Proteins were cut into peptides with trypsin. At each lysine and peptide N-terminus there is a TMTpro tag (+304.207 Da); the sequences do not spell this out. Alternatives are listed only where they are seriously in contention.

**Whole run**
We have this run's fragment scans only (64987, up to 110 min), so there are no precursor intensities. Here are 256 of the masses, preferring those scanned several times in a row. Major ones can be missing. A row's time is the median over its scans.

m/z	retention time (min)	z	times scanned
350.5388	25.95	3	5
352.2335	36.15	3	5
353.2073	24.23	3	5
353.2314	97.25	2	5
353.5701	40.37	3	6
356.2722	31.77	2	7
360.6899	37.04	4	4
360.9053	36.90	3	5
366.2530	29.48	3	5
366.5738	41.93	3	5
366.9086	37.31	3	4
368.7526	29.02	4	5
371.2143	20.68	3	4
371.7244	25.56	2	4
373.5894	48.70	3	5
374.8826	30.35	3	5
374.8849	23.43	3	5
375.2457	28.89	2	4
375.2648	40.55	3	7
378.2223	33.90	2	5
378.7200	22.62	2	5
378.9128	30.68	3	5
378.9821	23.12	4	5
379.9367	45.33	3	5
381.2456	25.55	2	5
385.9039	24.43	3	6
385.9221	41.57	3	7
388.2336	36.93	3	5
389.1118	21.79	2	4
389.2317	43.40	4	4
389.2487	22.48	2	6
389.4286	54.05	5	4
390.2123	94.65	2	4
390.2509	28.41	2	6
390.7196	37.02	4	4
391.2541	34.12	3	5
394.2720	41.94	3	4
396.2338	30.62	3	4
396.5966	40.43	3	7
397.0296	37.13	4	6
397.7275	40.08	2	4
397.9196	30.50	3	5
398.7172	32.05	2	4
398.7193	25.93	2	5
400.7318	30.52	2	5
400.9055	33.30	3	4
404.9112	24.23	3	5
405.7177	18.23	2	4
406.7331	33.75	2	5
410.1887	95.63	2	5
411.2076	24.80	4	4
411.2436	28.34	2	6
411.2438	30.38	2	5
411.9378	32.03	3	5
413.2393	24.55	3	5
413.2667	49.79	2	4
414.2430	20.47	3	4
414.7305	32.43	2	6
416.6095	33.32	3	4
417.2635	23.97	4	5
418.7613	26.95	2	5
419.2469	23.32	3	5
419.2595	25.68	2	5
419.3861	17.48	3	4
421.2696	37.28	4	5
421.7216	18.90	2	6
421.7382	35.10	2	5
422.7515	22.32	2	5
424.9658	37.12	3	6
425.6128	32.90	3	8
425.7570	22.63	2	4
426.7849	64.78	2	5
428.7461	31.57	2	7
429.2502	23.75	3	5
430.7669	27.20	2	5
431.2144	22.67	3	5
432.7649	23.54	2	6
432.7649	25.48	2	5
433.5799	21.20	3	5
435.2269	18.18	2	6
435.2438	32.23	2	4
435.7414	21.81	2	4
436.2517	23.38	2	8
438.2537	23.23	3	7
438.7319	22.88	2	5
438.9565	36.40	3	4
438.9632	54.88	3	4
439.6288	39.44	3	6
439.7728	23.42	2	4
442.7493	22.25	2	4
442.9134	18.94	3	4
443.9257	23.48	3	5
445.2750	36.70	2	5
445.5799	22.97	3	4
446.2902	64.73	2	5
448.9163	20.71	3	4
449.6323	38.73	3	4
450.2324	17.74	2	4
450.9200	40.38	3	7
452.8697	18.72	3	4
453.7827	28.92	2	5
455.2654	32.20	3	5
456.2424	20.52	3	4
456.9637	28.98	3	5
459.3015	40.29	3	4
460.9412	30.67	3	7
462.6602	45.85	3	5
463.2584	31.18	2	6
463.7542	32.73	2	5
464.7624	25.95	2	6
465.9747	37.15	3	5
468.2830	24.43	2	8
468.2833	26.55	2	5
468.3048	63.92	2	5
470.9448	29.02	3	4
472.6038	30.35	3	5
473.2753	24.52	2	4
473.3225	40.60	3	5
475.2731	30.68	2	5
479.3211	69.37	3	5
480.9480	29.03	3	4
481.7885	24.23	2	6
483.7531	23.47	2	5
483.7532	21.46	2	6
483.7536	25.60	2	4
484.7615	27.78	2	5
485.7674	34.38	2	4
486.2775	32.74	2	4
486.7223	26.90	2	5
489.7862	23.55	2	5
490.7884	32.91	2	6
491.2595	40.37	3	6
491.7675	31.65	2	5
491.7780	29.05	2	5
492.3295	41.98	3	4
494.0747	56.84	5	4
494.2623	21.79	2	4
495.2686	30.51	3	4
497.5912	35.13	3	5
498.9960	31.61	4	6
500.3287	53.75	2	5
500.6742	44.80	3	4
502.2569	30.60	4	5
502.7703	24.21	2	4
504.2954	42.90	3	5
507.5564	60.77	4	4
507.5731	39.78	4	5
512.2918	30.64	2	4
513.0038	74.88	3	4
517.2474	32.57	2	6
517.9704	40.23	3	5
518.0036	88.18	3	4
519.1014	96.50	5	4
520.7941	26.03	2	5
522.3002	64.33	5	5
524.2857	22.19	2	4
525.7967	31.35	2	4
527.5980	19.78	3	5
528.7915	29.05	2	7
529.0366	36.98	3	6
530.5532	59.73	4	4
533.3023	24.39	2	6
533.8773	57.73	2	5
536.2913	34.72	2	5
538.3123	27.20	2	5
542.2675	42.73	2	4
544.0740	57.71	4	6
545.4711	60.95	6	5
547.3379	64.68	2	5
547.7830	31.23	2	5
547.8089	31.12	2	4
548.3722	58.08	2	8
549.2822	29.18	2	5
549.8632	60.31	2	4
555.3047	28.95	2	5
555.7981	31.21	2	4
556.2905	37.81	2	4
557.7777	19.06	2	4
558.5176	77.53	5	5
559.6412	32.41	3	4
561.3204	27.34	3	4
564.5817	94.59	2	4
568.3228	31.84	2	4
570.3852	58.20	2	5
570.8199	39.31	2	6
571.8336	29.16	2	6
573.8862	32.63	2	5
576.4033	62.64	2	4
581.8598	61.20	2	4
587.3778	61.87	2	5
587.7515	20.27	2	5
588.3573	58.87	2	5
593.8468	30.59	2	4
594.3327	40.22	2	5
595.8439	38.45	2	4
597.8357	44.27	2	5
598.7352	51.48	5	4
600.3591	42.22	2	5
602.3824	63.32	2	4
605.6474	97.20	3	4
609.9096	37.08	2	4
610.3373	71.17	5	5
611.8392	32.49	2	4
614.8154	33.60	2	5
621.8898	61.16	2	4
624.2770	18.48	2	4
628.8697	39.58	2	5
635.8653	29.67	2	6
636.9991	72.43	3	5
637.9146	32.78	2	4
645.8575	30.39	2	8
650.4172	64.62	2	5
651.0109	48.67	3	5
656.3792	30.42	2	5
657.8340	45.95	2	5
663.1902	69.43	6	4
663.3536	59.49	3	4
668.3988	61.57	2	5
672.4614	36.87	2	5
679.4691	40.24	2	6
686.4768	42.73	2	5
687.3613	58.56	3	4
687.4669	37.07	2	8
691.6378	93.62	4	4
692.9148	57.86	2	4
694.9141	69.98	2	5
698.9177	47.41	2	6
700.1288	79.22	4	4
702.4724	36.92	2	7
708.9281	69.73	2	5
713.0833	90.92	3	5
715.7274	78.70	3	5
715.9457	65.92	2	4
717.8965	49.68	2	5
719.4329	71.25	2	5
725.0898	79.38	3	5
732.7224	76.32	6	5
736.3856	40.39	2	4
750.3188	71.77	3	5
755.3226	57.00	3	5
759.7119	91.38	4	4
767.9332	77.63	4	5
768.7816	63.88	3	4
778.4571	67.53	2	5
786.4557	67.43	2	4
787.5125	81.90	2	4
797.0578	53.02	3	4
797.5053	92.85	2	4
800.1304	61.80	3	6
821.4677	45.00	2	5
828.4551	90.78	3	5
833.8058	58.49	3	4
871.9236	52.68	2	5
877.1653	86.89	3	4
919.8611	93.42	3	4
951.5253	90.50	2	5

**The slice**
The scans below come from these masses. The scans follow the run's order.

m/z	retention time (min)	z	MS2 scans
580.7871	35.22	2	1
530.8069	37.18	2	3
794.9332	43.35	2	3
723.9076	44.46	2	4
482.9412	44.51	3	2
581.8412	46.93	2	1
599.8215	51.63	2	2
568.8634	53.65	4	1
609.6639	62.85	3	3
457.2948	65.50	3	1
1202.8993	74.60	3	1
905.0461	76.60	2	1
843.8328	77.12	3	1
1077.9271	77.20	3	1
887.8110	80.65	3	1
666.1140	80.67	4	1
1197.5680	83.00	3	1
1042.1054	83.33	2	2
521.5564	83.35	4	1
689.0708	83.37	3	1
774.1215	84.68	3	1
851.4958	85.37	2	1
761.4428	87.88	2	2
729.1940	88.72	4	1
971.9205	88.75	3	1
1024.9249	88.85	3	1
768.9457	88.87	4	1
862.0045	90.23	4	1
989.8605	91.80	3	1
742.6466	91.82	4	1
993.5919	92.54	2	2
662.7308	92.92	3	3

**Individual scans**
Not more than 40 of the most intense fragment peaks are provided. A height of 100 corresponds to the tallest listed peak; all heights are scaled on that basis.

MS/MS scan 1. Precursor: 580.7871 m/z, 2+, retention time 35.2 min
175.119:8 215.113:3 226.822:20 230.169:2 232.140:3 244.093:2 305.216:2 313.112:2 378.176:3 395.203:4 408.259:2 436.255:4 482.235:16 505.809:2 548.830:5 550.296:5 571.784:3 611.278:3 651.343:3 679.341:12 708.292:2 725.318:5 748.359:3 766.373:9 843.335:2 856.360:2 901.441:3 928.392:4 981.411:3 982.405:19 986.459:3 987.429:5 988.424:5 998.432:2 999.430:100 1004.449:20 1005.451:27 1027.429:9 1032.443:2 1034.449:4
Fragment ions:
175.119  y1+
215.113  y2-NH3+
232.140  y2+
305.216  cleaved tag
378.176  y3-NH3+
395.203  y3+
408.259  a1+
436.255  b1+
482.235  y4+
550.296  b2+
571.784  precursor-H2O++
611.278  y5+
651.343  a3+
679.341  b3+
708.292  y6-NH3+
725.318  y6+
748.359  b4-H2O+
766.373  b4+
986.459  b6+
Suggested sequence: MNQ[+0.9840]SYGR, 0.99

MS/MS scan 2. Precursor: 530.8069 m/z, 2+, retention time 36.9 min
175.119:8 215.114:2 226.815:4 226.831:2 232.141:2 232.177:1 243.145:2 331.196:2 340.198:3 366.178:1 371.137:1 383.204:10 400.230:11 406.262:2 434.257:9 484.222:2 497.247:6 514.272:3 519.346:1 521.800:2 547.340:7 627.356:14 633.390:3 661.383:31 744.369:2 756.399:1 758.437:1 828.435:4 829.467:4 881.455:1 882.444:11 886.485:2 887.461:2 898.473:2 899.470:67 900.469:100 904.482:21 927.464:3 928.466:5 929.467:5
Fragment ions:
175.119  y1+
215.114  y2-NH3+
232.141  y2+
383.204  y4-NH3+
400.230  y4+
406.262  a1+
434.257  b1+
497.247  y5-NH3+
514.272  y5+
519.346  a2+
521.800  precursor-H2O++
547.340  b2+
627.356  y6+
633.390  a3+
661.383  b3+
758.437  b4+
829.467  b5+
Suggested sequence: ELNPAGR, 0.99

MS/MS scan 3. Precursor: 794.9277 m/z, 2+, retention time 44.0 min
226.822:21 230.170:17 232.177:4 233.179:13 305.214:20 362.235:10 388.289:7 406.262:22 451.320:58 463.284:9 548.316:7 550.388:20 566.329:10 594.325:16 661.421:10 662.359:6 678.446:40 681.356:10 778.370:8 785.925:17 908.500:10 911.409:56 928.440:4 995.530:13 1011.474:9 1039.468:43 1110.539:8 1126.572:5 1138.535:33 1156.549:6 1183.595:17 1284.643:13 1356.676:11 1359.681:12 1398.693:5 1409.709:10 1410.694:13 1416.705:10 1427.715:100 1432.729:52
Fragment ions:
305.214  cleaved tag
406.262  b1+
451.320  y1+
463.284  b2+
550.388  y2+
566.329  a3+
594.325  b3+
661.421  y3-NH3+
678.446  y3+
681.356  b4+
778.370  b5-H2O+
785.925  precursor-H2O++
908.500  y5+
911.409  b6+
995.530  y6+
1011.474  a7+
1039.468  b7+
1110.539  a8+
1126.572  y7+
1138.535  b8+
1183.595  y8+
Suggested sequence: TGMSDDQVK, 0.99

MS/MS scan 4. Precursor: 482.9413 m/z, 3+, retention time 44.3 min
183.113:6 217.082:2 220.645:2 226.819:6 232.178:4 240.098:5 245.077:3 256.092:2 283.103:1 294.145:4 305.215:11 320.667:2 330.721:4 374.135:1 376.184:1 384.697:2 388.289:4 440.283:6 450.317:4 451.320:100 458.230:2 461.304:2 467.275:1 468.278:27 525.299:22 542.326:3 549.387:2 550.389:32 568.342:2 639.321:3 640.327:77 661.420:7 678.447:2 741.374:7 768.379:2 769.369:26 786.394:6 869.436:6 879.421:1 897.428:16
Fragment ions:
217.082  int. DE-CO
245.077  int. DE
305.215  cleaved tag
440.283  a1+
451.320  y1+
468.278  b1+
525.299  b2+
550.389  y2+
640.327  b3+
661.420  y3-NH3+
678.447  y3+
741.374  a4+
769.369  b4+
869.436  a5+
879.421  b5-H2O+
897.428  b5+
Suggested sequence: YGDEQVK, 0.99

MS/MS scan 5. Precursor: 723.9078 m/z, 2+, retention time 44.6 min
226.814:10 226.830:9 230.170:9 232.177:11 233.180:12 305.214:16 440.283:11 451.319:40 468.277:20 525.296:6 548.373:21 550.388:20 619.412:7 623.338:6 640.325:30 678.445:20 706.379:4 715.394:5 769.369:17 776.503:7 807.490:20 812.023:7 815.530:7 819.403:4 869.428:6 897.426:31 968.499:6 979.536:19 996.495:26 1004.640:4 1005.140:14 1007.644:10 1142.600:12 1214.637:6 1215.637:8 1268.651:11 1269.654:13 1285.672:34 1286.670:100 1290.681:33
The same neutral mass as scan 4, at another charge and at about the same time. Shared peaks include scan 4's b1+, b2+, b3+, b4+, b5+, y1+, y2+ and y3+.
Fragment ions:
305.214  cleaved tag
440.283  a1+
451.319  y1+
468.277  b1+
525.296  b2+
550.388  y2+
640.325  b3+
678.445  y3+
715.394  precursor-NH3++
769.369  b4+
807.490  y4+
869.428  a5+
897.426  b5+
968.499  a6+
979.536  y6+
996.495  b6+
Suggested sequence: YGDEQVK, 0.99

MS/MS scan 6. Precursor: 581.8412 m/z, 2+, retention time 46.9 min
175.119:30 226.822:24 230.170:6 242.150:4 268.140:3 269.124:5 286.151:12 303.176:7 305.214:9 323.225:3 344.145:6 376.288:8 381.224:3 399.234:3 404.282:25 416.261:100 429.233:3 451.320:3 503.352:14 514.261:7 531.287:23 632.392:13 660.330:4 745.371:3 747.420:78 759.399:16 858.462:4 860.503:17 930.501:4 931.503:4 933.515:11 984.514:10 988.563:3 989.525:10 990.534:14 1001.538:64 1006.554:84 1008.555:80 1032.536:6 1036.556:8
Fragment ions:
175.119  y1+
242.150  int. IQ
286.151  y2-NH3+
303.176  y2+
305.214  cleaved tag
344.145  int. VED
376.288  a1+
399.234  y3-NH3+
404.282  b1+
416.261  y3+
503.352  b2+
514.261  y4-NH3+
531.287  y4+
632.392  b3+
660.330  y5+
747.420  b4+
759.399  y6+
860.503  b5+
988.563  b6+
Suggested sequence: VVEDIQR, 0.95

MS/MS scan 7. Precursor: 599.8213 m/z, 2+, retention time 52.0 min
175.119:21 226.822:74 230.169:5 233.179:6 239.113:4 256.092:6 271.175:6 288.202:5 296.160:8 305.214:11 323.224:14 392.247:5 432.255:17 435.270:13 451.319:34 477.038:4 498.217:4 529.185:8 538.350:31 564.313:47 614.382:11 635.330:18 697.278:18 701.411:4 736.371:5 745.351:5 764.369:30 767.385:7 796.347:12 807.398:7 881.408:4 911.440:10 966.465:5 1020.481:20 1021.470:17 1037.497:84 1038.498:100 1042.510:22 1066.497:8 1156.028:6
Fragment ions:
175.119  y1+
271.175  y2-NH3+
288.202  y2+
305.214  cleaved tag
392.247  b1+
435.270  y3+
564.313  y4+
635.330  b4+
764.369  b5+
807.398  y7+
911.440  b6+
Suggested sequence: SAGDEFLR, 0.95

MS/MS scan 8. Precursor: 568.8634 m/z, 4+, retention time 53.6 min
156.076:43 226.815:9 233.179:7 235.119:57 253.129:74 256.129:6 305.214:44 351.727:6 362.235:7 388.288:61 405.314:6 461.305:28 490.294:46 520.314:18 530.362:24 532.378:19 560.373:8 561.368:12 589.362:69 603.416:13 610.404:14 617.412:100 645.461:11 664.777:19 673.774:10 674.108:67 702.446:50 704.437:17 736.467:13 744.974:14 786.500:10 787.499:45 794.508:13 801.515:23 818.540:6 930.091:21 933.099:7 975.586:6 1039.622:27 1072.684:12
Fragment ions:
156.076  y1+
235.119  y2-H2O+
253.129  y2+
256.129  int. PGT
305.214  cleaved tag
362.235  b1+
490.294  b2+
520.314  y7++
530.362  int. KP
532.378  int. VK
561.368  a3+
589.362  b3+
617.412  b6++
645.461  int. LVK
674.108  b11+++
702.446  b4+
736.467  y8++
744.974  b9++
787.499  int. PGTVK
794.508  b10++
801.515  b5+
1039.622  y7+
Suggested sequence: GQVLVKPGTVKPH, 0.99

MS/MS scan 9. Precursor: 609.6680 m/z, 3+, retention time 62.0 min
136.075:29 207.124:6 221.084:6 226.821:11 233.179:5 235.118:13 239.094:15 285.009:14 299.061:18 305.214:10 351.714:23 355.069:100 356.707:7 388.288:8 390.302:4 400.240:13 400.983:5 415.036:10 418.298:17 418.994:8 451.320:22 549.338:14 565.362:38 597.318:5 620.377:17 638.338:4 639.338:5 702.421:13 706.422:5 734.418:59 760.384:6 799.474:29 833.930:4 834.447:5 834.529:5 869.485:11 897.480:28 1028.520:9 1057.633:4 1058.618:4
Fragment ions:
136.075  imm. Y
207.124  int. PH-CO
235.118  int. PH
305.214  cleaved tag
351.714  y3++
390.302  a1+
400.240  y4++
418.298  b1+
451.320  y1+
549.338  b2+
565.362  y2+
620.377  b3+
702.421  y3+
706.422  a4+
734.418  b4+
799.474  y4+
869.485  a5+
897.480  b5+
1028.520  b6+
Suggested sequence: IMANYMPHNK, 0.99

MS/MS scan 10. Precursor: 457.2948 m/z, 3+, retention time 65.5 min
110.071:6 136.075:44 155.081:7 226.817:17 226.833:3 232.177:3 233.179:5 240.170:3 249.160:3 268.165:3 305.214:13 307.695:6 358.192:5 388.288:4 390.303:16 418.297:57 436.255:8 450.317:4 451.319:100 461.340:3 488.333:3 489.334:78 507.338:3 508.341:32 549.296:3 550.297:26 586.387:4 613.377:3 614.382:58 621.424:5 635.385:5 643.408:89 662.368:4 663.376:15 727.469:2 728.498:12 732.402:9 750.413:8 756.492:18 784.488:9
Fragment ions:
136.075  imm. Y
155.081  int. PG
268.165  int. PGL
305.214  cleaved tag
307.695  y2++
390.303  a1+
418.297  b1+
451.319  y1+
461.340  a2+
489.334  b2+
586.387  b3+
614.382  y2+
643.408  b4+
727.469  y3+
728.498  a5+
756.492  b5+
784.488  y4+
Suggested sequence: IAPGLYK, 0.99

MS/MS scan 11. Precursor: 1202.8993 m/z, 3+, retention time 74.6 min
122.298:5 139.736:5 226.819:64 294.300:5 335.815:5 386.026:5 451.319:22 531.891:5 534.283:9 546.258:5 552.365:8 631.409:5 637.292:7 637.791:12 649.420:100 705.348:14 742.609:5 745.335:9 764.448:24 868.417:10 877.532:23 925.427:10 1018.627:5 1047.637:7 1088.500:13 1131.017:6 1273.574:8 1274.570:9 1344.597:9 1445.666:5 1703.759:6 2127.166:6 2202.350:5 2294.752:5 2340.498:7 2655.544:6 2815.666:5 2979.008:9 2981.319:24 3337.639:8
Fragment ions:
451.319  y1+
534.283  b3+
552.365  y2+
631.409  y3-H2O+
649.420  y3+
705.348  b5+
764.448  y4+
868.417  b6+
877.532  y5+
925.427  b7+
1047.637  y7+
1088.500  b8+
1273.574  b10+
1274.570  b10+ M+1
1344.597  b11+
1445.666  b12+
1703.759  b14+
Suggested sequence: GGDGNYGYNAATEEYGNM[+15.9949]IDM[+15.9949]GILDPTK, 0.99

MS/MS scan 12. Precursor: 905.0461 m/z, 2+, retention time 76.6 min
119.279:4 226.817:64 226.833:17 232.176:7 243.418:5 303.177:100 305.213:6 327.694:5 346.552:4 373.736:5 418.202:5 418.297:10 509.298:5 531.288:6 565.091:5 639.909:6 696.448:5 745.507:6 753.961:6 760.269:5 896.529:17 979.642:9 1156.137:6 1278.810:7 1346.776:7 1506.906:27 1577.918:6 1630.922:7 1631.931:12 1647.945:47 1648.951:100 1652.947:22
Fragment ions:
303.177  y2+
305.213  cleaved tag
418.202  y3+
418.297  b1+
531.288  y4+
639.909  b5++
696.448  b6++
753.961  b7++
896.529  precursor-NH3++
979.642  b3+
1278.810  b5+
1506.906  b7+
Suggested sequence: IKEWILDQR, 0.98

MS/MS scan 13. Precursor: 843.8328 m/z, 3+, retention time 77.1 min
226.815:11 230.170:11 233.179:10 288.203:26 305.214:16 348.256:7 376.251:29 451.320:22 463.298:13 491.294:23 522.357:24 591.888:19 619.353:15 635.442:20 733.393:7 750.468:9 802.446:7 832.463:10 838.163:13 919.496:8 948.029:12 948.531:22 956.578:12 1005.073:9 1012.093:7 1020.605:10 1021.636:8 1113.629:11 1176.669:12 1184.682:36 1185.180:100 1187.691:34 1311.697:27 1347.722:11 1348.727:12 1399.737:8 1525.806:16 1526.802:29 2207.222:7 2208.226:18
Fragment ions:
305.214  cleaved tag
451.320  y1+
463.298  a1+
491.294  b1+
522.357  y2+
591.888  y5++
619.353  b2+
635.442  y3+
733.393  b4+
750.468  y4+
832.463  b5+
838.163  precursor-NH3+++
919.496  b6+
948.029  b12++
948.531  b12++ M+1
1347.722  b10+
1348.727  b10+ M+1
Suggested sequence: WQGGVSLSLDKDIAK, 0.99

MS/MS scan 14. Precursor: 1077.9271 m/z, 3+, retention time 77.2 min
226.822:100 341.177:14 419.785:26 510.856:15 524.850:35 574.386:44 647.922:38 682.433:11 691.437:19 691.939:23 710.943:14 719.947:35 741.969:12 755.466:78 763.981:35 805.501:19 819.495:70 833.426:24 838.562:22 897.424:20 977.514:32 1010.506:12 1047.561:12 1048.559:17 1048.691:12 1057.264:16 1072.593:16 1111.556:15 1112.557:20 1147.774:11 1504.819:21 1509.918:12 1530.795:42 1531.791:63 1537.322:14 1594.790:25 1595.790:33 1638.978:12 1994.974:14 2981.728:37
Fragment ions:
419.785  b2++
524.850  b4++
574.386  b5++
647.922  b6++
682.433  b7-H2O++
691.437  b7++
691.939  b7++ M+1
710.943  b8-H2O++
719.947  b8++
755.466  b9++
819.495  b10++
833.426  y8-CH4SO+
838.562  b2+
897.424  y8+
1010.506  y9+
1047.561  y10-CH4SO+
1048.691  b4+
1111.556  y10+
1112.557  y10+ M+1
1147.774  b5+
1509.918  b9+
1530.795  y15-CH4SO+
1531.791  y15-CH4SO+ M+1
1594.790  y15+
1595.790  y15+ M+1
Suggested sequence: TKPIVFSGAQPSGELTIGNYM[+15.9949]GALR, 0.90

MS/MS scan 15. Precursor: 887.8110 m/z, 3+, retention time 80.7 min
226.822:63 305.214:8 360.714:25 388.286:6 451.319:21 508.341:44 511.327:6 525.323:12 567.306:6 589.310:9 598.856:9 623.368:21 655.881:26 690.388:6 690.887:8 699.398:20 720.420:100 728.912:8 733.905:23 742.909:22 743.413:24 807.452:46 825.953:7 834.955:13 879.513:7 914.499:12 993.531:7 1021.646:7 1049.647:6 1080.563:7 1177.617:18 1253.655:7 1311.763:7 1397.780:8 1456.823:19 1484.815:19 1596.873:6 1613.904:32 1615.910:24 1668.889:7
Fragment ions:
305.214  cleaved tag
360.714  y4++
451.319  y1+
508.341  y2+
525.323  b7++
589.310  y8++
598.856  b8++
623.368  y3+
655.881  b9++
690.388  b10-H2O++
690.887  b10-NH3++
699.398  b10++
720.420  y4+
733.905  b11-H2O++
742.909  b11++
743.413  b11++ M+1
807.452  y5+
825.953  b13-H2O++
834.955  b13++
993.531  y6+
1021.646  a7+
1049.647  b7+
1080.563  y7+
1177.617  y8+
1397.780  b10+
1456.823  a11+
1484.815  b11+
1668.889  b13+
Suggested sequence: RITFAGVFNSSPSWSPDGK, 0.99

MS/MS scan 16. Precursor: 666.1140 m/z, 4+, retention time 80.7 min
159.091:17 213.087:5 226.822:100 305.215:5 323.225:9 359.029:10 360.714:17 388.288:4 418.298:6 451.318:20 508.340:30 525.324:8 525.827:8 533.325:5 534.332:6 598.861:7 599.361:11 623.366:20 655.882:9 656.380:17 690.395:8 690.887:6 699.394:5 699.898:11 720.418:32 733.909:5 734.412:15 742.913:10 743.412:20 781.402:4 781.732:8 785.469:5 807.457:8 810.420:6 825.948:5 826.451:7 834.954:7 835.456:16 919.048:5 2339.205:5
The same neutral mass as scan 15, in a different charge state and at about the same time. Shared peaks include that scan's b11++, b13++, y1+, y2+, y3+, y4+, y4++ and y5+.
Fragment ions:
159.091  imm. W
213.087  int. PD
305.215  cleaved tag
360.714  y4++
451.318  y1+
508.340  y2+
525.324  b7++
525.827  b7++ M+1
598.861  b8++
623.366  y3+
655.882  b9++
690.395  b10-H2O++
690.887  b10-NH3++
699.394  b10++
720.418  y4+
733.909  b11-H2O++
742.913  b11++
807.457  y5+
825.948  b13-H2O++
826.451  b13-NH3++
834.954  b13++
Suggested sequence: RITFAGVFNSSPSWSPDGK, 0.98

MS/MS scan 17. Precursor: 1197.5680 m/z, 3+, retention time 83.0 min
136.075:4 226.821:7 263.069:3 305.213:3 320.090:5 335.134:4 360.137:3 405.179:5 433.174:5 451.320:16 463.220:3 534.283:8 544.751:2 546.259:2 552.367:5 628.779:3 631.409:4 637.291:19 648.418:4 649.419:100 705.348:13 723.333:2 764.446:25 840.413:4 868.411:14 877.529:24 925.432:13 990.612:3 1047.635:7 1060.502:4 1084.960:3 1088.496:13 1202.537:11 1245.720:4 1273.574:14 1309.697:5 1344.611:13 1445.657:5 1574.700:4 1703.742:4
Compared with scan 11, this peptide measures about 15.99 Da lighter. Recurring here: scan 11's b12+, b14+, y1+, y2+, y3+, y4+, y5+ and y7+.
Fragment ions:
136.075  imm. Y
263.069  int. DM[+15.9949]
305.213  cleaved tag
320.090  int. DM[+15.9949]G
335.134  int. GNY
360.137  int. TEE
433.174  int. IDM[+15.9949]G
451.320  y1+
534.283  b3+
552.367  y2+
631.409  y3-H2O+
649.419  y3+
705.348  b5+
764.446  y4+
840.413  a6+
868.411  b6+
877.529  y5+
925.432  b7+
990.612  y6+
1047.635  y7+
1060.502  a8+
1088.496  b8+
1202.537  b9+
1273.574  b10+
1309.697  y9+
1344.611  b11+
1445.657  b12+
1574.700  b13+
1703.742  b14+
Suggested sequence: GGDGNYGYNAATEEYGNMIDM[+15.9949]GILDPTK, 0.99

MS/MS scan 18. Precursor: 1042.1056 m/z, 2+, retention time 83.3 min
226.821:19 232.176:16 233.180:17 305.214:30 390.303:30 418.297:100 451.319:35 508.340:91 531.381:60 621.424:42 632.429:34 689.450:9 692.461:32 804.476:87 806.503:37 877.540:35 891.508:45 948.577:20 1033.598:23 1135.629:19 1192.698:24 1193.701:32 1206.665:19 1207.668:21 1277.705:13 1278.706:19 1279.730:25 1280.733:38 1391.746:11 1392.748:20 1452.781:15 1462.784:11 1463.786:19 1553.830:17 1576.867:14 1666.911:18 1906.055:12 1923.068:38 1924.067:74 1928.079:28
Fragment ions:
305.214  cleaved tag
390.303  a1+
418.297  b1+
451.319  y1+
508.340  y2+
531.381  b2+
621.424  y3+
632.429  b3+
689.450  b4+
692.461  y4+
804.476  b5+
806.503  y5+
877.540  y6+
891.508  b6+
948.577  y7+
1033.598  precursor-NH3++
1135.629  b8+
1192.698  y9+
1193.701  y9+ M+1
1206.665  b9+
1207.668  b9+ M+1
1277.705  b10+
1278.706  b10+ M+1
1279.730  y10+
1280.733  y10+ M+1
1391.746  b11+
1462.784  b12+
1463.786  b12+ M+1
Suggested sequence: LLTGDSPFAANALGK, 0.99

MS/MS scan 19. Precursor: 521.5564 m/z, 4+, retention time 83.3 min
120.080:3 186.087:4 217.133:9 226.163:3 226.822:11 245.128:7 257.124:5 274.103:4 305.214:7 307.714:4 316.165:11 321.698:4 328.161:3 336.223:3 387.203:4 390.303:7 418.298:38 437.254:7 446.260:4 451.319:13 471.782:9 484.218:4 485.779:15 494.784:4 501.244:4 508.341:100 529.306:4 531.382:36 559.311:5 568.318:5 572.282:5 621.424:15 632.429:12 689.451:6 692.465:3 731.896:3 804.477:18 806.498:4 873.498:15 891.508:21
The same neutral mass as scan 18, in a different charge state and at about the same time. The peaks in common include that scan's b4+, b5+, b6+, y1+, y2+, y3+, y4+ and y5+.
Fragment ions:
120.080  imm. F
186.087  int. AN
217.133  int. PF-CO
226.163  y1++
245.128  int. PF
257.124  int. AAN
274.103  int. TGD
305.214  cleaved tag
316.165  int. PFA
328.161  int. AANA
387.203  int. PFAA
390.303  a1+
418.298  b1+
451.319  y1+
501.244  int. PFAAN
508.341  y2+
531.382  b2+
572.282  int. PFAANA
621.424  y3+
632.429  b3+
689.451  b4+
692.465  y4+
804.477  b5+
806.498  y5+
873.498  b6-H2O+
891.508  b6+
Suggested sequence: LLTGDSPFAANALGK, 0.99

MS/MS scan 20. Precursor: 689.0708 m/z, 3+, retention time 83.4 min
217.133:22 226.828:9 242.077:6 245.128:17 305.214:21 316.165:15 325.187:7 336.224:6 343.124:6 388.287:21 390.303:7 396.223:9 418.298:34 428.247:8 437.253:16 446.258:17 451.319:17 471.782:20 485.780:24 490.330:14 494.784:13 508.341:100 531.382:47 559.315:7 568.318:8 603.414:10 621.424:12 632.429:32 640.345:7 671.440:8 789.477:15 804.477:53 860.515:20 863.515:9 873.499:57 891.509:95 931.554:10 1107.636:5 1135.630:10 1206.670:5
Fragment ions: -
Suggested sequence: no confident match

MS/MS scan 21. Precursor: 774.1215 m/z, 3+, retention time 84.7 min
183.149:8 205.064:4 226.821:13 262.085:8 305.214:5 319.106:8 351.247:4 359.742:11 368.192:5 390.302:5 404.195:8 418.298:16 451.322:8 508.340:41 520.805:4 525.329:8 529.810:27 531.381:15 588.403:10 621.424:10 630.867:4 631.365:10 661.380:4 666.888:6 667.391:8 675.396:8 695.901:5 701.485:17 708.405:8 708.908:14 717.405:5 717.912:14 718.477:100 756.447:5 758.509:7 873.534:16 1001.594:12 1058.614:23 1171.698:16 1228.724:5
Fragment ions:
205.064  int. GM[+15.9949]
262.085  int. GGM[+15.9949]
305.214  cleaved tag
319.106  int. GGM[+15.9949]G
359.742  y4++
390.302  a1+
418.298  b1+
451.322  y1+
508.340  y2+
531.381  b2+
588.403  b3+
621.424  y3+
701.485  b4+
718.477  y4+
758.509  b5+
873.534  b6+
1001.594  b7+
1058.614  b8+
1171.698  b9+
1228.724  b10+
Suggested sequence: ILGLGDQGIGGM[+15.9949]GIPIGK, 0.99

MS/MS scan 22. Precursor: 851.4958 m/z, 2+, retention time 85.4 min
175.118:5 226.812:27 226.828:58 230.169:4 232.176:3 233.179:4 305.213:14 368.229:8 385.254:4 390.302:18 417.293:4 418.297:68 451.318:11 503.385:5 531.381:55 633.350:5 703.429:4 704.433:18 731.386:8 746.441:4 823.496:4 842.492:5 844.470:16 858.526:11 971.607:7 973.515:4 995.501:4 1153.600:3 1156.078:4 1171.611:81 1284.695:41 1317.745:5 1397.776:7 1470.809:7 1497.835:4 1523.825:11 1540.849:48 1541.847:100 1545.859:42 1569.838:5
Fragment ions:
175.118  y1+
305.213  cleaved tag
368.229  y3-NH3+
385.254  y3+
390.302  a1+
418.297  b1+
503.385  a2+
531.381  b2+
731.386  y7+
842.492  precursor-H2O++
844.470  y8+
858.526  b5+
971.607  b6+
973.515  y9+
1153.600  y11-H2O+
1171.611  y11+
1284.695  y12+
1317.745  b10+
Suggested sequence: LLPTEIMAGSPIR, 0.99

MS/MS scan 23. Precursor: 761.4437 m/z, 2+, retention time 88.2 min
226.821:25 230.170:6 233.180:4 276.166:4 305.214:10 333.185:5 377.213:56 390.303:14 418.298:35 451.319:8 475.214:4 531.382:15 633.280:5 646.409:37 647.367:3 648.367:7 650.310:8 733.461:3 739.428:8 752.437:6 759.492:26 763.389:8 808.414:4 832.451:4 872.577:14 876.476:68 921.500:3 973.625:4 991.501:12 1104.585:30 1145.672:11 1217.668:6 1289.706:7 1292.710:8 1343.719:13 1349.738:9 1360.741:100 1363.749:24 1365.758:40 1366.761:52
Fragment ions:
276.166  y2+
305.214  cleaved tag
377.213  y3+
390.303  a1+
418.298  b1+
475.214  y4-NH3+
531.382  b2+
633.280  y6-NH3+
646.409  b3+
650.310  y6+
752.437  precursor-H2O++
759.492  b4+
763.389  y7+
872.577  b5+
876.476  y8+
973.625  b6+
991.501  y9+
1104.585  y10+
1145.672  b8+
Suggested sequence: ILDLITGDTTR, 0.99

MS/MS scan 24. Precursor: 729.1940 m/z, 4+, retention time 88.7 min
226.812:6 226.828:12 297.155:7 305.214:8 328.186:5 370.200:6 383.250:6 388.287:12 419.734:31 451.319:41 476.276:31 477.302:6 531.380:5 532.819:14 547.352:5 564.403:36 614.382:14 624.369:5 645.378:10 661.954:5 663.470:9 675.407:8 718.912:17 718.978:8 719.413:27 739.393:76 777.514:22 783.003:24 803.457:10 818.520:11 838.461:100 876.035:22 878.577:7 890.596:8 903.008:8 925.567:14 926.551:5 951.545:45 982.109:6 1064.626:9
Fragment ions:
305.214  cleaved tag
328.186  int. DVI
451.319  y1+
477.302  b2+
547.352  int. NK
564.403  y2+
624.369  b3+
661.954  y6++
663.470  y3+
675.407  int. GANK
718.978  y7++
739.393  b4+
777.514  y4+
783.003  y9++
818.520  y10++
838.461  b5+
876.035  y11++
890.596  y5+
925.567  y12++
951.545  b6+
982.109  y13++
1064.626  b7+
Suggested sequence: TAFDVILVDAGANKINVIK, 0.99

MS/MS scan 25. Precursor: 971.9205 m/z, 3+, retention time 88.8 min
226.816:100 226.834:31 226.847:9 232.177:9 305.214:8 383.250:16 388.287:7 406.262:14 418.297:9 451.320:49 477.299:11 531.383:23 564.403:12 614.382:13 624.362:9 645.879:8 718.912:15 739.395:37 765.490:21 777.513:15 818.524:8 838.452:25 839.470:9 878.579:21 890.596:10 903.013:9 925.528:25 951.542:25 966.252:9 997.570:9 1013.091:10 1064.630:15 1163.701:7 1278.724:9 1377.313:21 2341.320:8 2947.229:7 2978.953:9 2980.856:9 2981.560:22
Same neutral mass as scan 24, at another charge and at about the same time. Recurring here: that scan's b4+, b6+, b7+, y1+, y2+, y4+, y5+ and y10++.
Fragment ions:
305.214  cleaved tag
406.262  b1+
451.320  y1+
477.299  b2+
564.403  y2+
624.362  b3+
739.395  b4+
777.513  y4+
818.524  y10++
890.596  y5+
951.542  b6+
966.252  precursor-NH3+++
1064.630  b7+
1163.701  b8+
1278.724  b9+
Suggested sequence: TAFDVILVDAGANKINVIK, 0.99

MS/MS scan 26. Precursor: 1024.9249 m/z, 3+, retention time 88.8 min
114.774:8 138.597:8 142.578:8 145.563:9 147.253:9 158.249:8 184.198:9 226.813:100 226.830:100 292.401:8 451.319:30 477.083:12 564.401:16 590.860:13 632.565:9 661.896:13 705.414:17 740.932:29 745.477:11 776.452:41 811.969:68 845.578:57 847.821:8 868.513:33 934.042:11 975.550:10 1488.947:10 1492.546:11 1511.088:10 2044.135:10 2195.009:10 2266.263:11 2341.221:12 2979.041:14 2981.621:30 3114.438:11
Fragment ions:
451.319  y1+
564.401  y2+
590.860  b5++
661.896  b7++
705.414  b8++
740.932  b9++
776.452  b10++
811.969  b11++
845.578  y5+
868.513  b12++
934.042  b13++
975.550  b14-H2O++
Suggested sequence: NKITDAASAAALMTEMPAIIK, 0.99

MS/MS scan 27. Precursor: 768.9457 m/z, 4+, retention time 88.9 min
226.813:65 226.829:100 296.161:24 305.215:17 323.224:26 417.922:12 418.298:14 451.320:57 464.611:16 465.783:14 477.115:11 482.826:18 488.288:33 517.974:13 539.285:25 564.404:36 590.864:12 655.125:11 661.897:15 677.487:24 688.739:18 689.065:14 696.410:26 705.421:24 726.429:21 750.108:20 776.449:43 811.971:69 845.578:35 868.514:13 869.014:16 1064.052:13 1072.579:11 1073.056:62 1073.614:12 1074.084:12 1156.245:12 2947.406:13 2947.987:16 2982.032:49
Same neutral mass as scan 26, in a different charge state and at about the same time. The peaks in common include that scan's b7++, b8++, b10++, b11++, b12++, y1+, y2+ and y5+.
Fragment ions:
305.215  cleaved tag
451.320  y1+
482.826  b3++
564.404  y2+
590.864  b5++
661.897  b7++
677.487  y3+
696.410  b8-H2O++
705.421  b8++
776.449  b10++
811.971  b11++
845.578  y5+
868.514  b12++
869.014  b12++ M+1
Suggested sequence: NKITDAASAAALMTEMPAIIK, 0.99

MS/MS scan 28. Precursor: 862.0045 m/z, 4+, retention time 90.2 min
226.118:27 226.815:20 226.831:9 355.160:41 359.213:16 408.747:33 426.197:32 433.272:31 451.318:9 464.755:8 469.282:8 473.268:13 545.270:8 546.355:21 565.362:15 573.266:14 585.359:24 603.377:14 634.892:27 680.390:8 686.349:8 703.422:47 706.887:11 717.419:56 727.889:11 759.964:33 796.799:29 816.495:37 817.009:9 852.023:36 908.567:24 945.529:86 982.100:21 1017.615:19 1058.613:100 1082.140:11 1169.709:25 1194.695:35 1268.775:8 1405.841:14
Fragment ions:
408.747  y4++
433.272  b2+
451.318  y1+
1268.775  b10+
Suggested sequence: AGPAILNTLLTAINERQFRNGAHVEK with an M+3 precursor, 0.45 / AGPAILNTLLTAINERQFRN[+0.9840]GAHVEK with an M+2 precursor, 0.10
The extra dalton could be deamidation or an isotope peak.

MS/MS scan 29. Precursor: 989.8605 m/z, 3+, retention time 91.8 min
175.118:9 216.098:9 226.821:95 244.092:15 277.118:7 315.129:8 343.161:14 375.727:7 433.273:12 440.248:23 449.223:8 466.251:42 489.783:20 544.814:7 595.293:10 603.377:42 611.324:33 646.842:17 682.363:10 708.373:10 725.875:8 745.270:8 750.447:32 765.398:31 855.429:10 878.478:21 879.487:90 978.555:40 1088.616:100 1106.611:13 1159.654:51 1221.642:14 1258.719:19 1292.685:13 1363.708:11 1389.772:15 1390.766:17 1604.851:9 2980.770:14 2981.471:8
Fragment ions:
175.118  y1+
216.098  int. SQ
244.092  int. QD
277.118  int. FE
315.129  int. QDA
343.161  int. VQD
433.273  b1+
449.223  y4-NH3+
466.251  y4+
544.814  y10++
595.293  y5+
603.377  b3+
708.373  y6+
750.447  b4+
765.398  y7+
878.478  y8+
879.487  b5+
978.555  b6+
1088.616  y10+
1106.611  b7+
1159.654  y11+
1221.642  b8+
1258.719  y12+
1292.685  b9+
1363.708  b10+
1389.772  y13+
1390.766  y13+ M+1
1604.851  y15+
Suggested sequence: QGLFEVQDAASQMVAPLLGIEPGHR, 0.99

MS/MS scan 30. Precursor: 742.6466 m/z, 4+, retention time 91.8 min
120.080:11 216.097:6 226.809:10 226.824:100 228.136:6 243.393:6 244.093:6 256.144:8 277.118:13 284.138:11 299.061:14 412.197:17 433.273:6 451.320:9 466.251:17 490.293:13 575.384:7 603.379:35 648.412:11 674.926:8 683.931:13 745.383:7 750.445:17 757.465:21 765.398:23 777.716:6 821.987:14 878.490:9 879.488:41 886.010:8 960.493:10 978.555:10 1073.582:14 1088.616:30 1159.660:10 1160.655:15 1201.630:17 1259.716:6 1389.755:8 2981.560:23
The same neutral mass as scan 29, in a different charge state and at about the same time. Shared peaks include scan 29's b5+, b6+, y4+, y7+, y8+, y10+, y11+ and y13+.
Fragment ions:
120.080  imm. F
433.273  b1+
466.251  y4+
490.293  b2+
575.384  a3+
603.379  b3+
750.445  b4+
765.398  y7+
878.490  y8+
879.488  b5+
978.555  b6+
1088.616  y10+
1159.660  y11+
1160.655  y11+ M+1
1389.755  y13+
Suggested sequence: QGLFEVQDAASQMVAPLLGIEPGHR, 0.99

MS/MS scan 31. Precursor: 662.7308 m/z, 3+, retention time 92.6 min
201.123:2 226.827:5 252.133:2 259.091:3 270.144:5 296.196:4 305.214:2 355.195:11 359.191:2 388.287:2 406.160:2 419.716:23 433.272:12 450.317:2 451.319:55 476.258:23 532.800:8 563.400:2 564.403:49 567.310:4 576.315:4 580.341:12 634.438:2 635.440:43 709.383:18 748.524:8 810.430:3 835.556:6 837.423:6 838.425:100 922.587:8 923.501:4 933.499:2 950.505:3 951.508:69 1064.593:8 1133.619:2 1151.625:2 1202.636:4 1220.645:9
Fragment ions:
201.123  int. IS
259.091  int. EE
305.214  cleaved tag
359.191  int. SSLA
406.160  int. FEE
433.272  b1+
451.319  y1+
564.403  y2+
580.341  b2+
635.440  y3+
709.383  b3+
748.524  y4+
810.430  a4+
835.556  y5+
838.425  b4+
922.587  y6+
933.499  b5-H2O+
951.508  b5+
1064.593  b6+
1133.619  b7-H2O+
1151.625  b7+
1220.645  b8-H2O+
Suggested sequence: QFEELISSLALK, 0.99

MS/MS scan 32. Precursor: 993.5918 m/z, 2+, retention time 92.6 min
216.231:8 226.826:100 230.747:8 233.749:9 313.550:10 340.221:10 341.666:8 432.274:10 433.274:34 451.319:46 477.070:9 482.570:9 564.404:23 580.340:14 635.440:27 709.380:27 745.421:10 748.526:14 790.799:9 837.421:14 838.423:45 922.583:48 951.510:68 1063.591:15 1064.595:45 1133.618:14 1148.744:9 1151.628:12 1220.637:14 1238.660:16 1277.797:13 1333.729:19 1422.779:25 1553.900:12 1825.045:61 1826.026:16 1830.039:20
Same neutral mass as scan 31, at another charge and at about the same time. Recurring here: that scan's b5+, b6+, b7+, y1+, y2+, y3+, y4+ and y6+.
Fragment ions:
433.274  b1+
451.319  y1+
564.404  y2+
580.340  b2+
635.440  y3+
709.380  b3+
748.526  y4+
838.423  b4+
922.583  y6+
951.510  b5+
1064.595  b6+
1133.618  b7-H2O+
1148.744  y8+
1151.628  b7+
1220.637  b8-H2O+
1238.660  b8+
1277.797  y9+
1333.729  b9-H2O+
1422.779  b10+
1553.900  y11+
Suggested sequence: QFEELISSLALK, 0.99

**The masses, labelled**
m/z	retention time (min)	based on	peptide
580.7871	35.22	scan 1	MNQ[+0.9840]SYGR
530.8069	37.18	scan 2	ELNPAGR
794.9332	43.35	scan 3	TGMSDDQVK
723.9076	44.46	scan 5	YGDEQVK
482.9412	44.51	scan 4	YGDEQVK
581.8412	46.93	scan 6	VVEDIQR
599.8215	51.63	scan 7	SAGDEFLR
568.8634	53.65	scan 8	GQVLVKPGTVKPH
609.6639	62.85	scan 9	IMANYMPHNK
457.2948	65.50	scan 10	IAPGLYK
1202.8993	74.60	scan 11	GGDGNYGYNAATEEYGNM[+15.9949]IDM[+15.9949]GILDPTK
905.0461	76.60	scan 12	IKEWILDQR
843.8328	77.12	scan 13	WQGGVSLSLDKDIAK
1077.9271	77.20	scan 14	TKPIVFSGAQPSGELTIGNYM[+15.9949]GALR
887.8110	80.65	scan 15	RITFAGVFNSSPSWSPDGK
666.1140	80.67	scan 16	RITFAGVFNSSPSWSPDGK
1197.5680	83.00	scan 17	GGDGNYGYNAATEEYGNMIDM[+15.9949]GILDPTK
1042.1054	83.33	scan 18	LLTGDSPFAANALGK
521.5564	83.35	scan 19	LLTGDSPFAANALGK
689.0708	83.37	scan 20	unknown
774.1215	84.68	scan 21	ILGLGDQGIGGM[+15.9949]GIPIGK
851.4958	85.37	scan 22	LLPTEIMAGSPIR
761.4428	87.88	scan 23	ILDLITGDTTR
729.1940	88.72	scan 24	TAFDVILVDAGANKINVIK
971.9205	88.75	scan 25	TAFDVILVDAGANKINVIK
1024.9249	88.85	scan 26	NKITDAASAAALMTEMPAIIK
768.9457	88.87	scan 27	NKITDAASAAALMTEMPAIIK
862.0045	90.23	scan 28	AGPAILNTLLTAINERQFRNGAHVEK with an M+3 precursor (only a guess)
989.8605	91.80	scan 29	QGLFEVQDAASQMVAPLLGIEPGHR
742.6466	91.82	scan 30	QGLFEVQDAASQMVAPLLGIEPGHR
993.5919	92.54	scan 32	QFEELISSLALK
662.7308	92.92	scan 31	QFEELISSLALK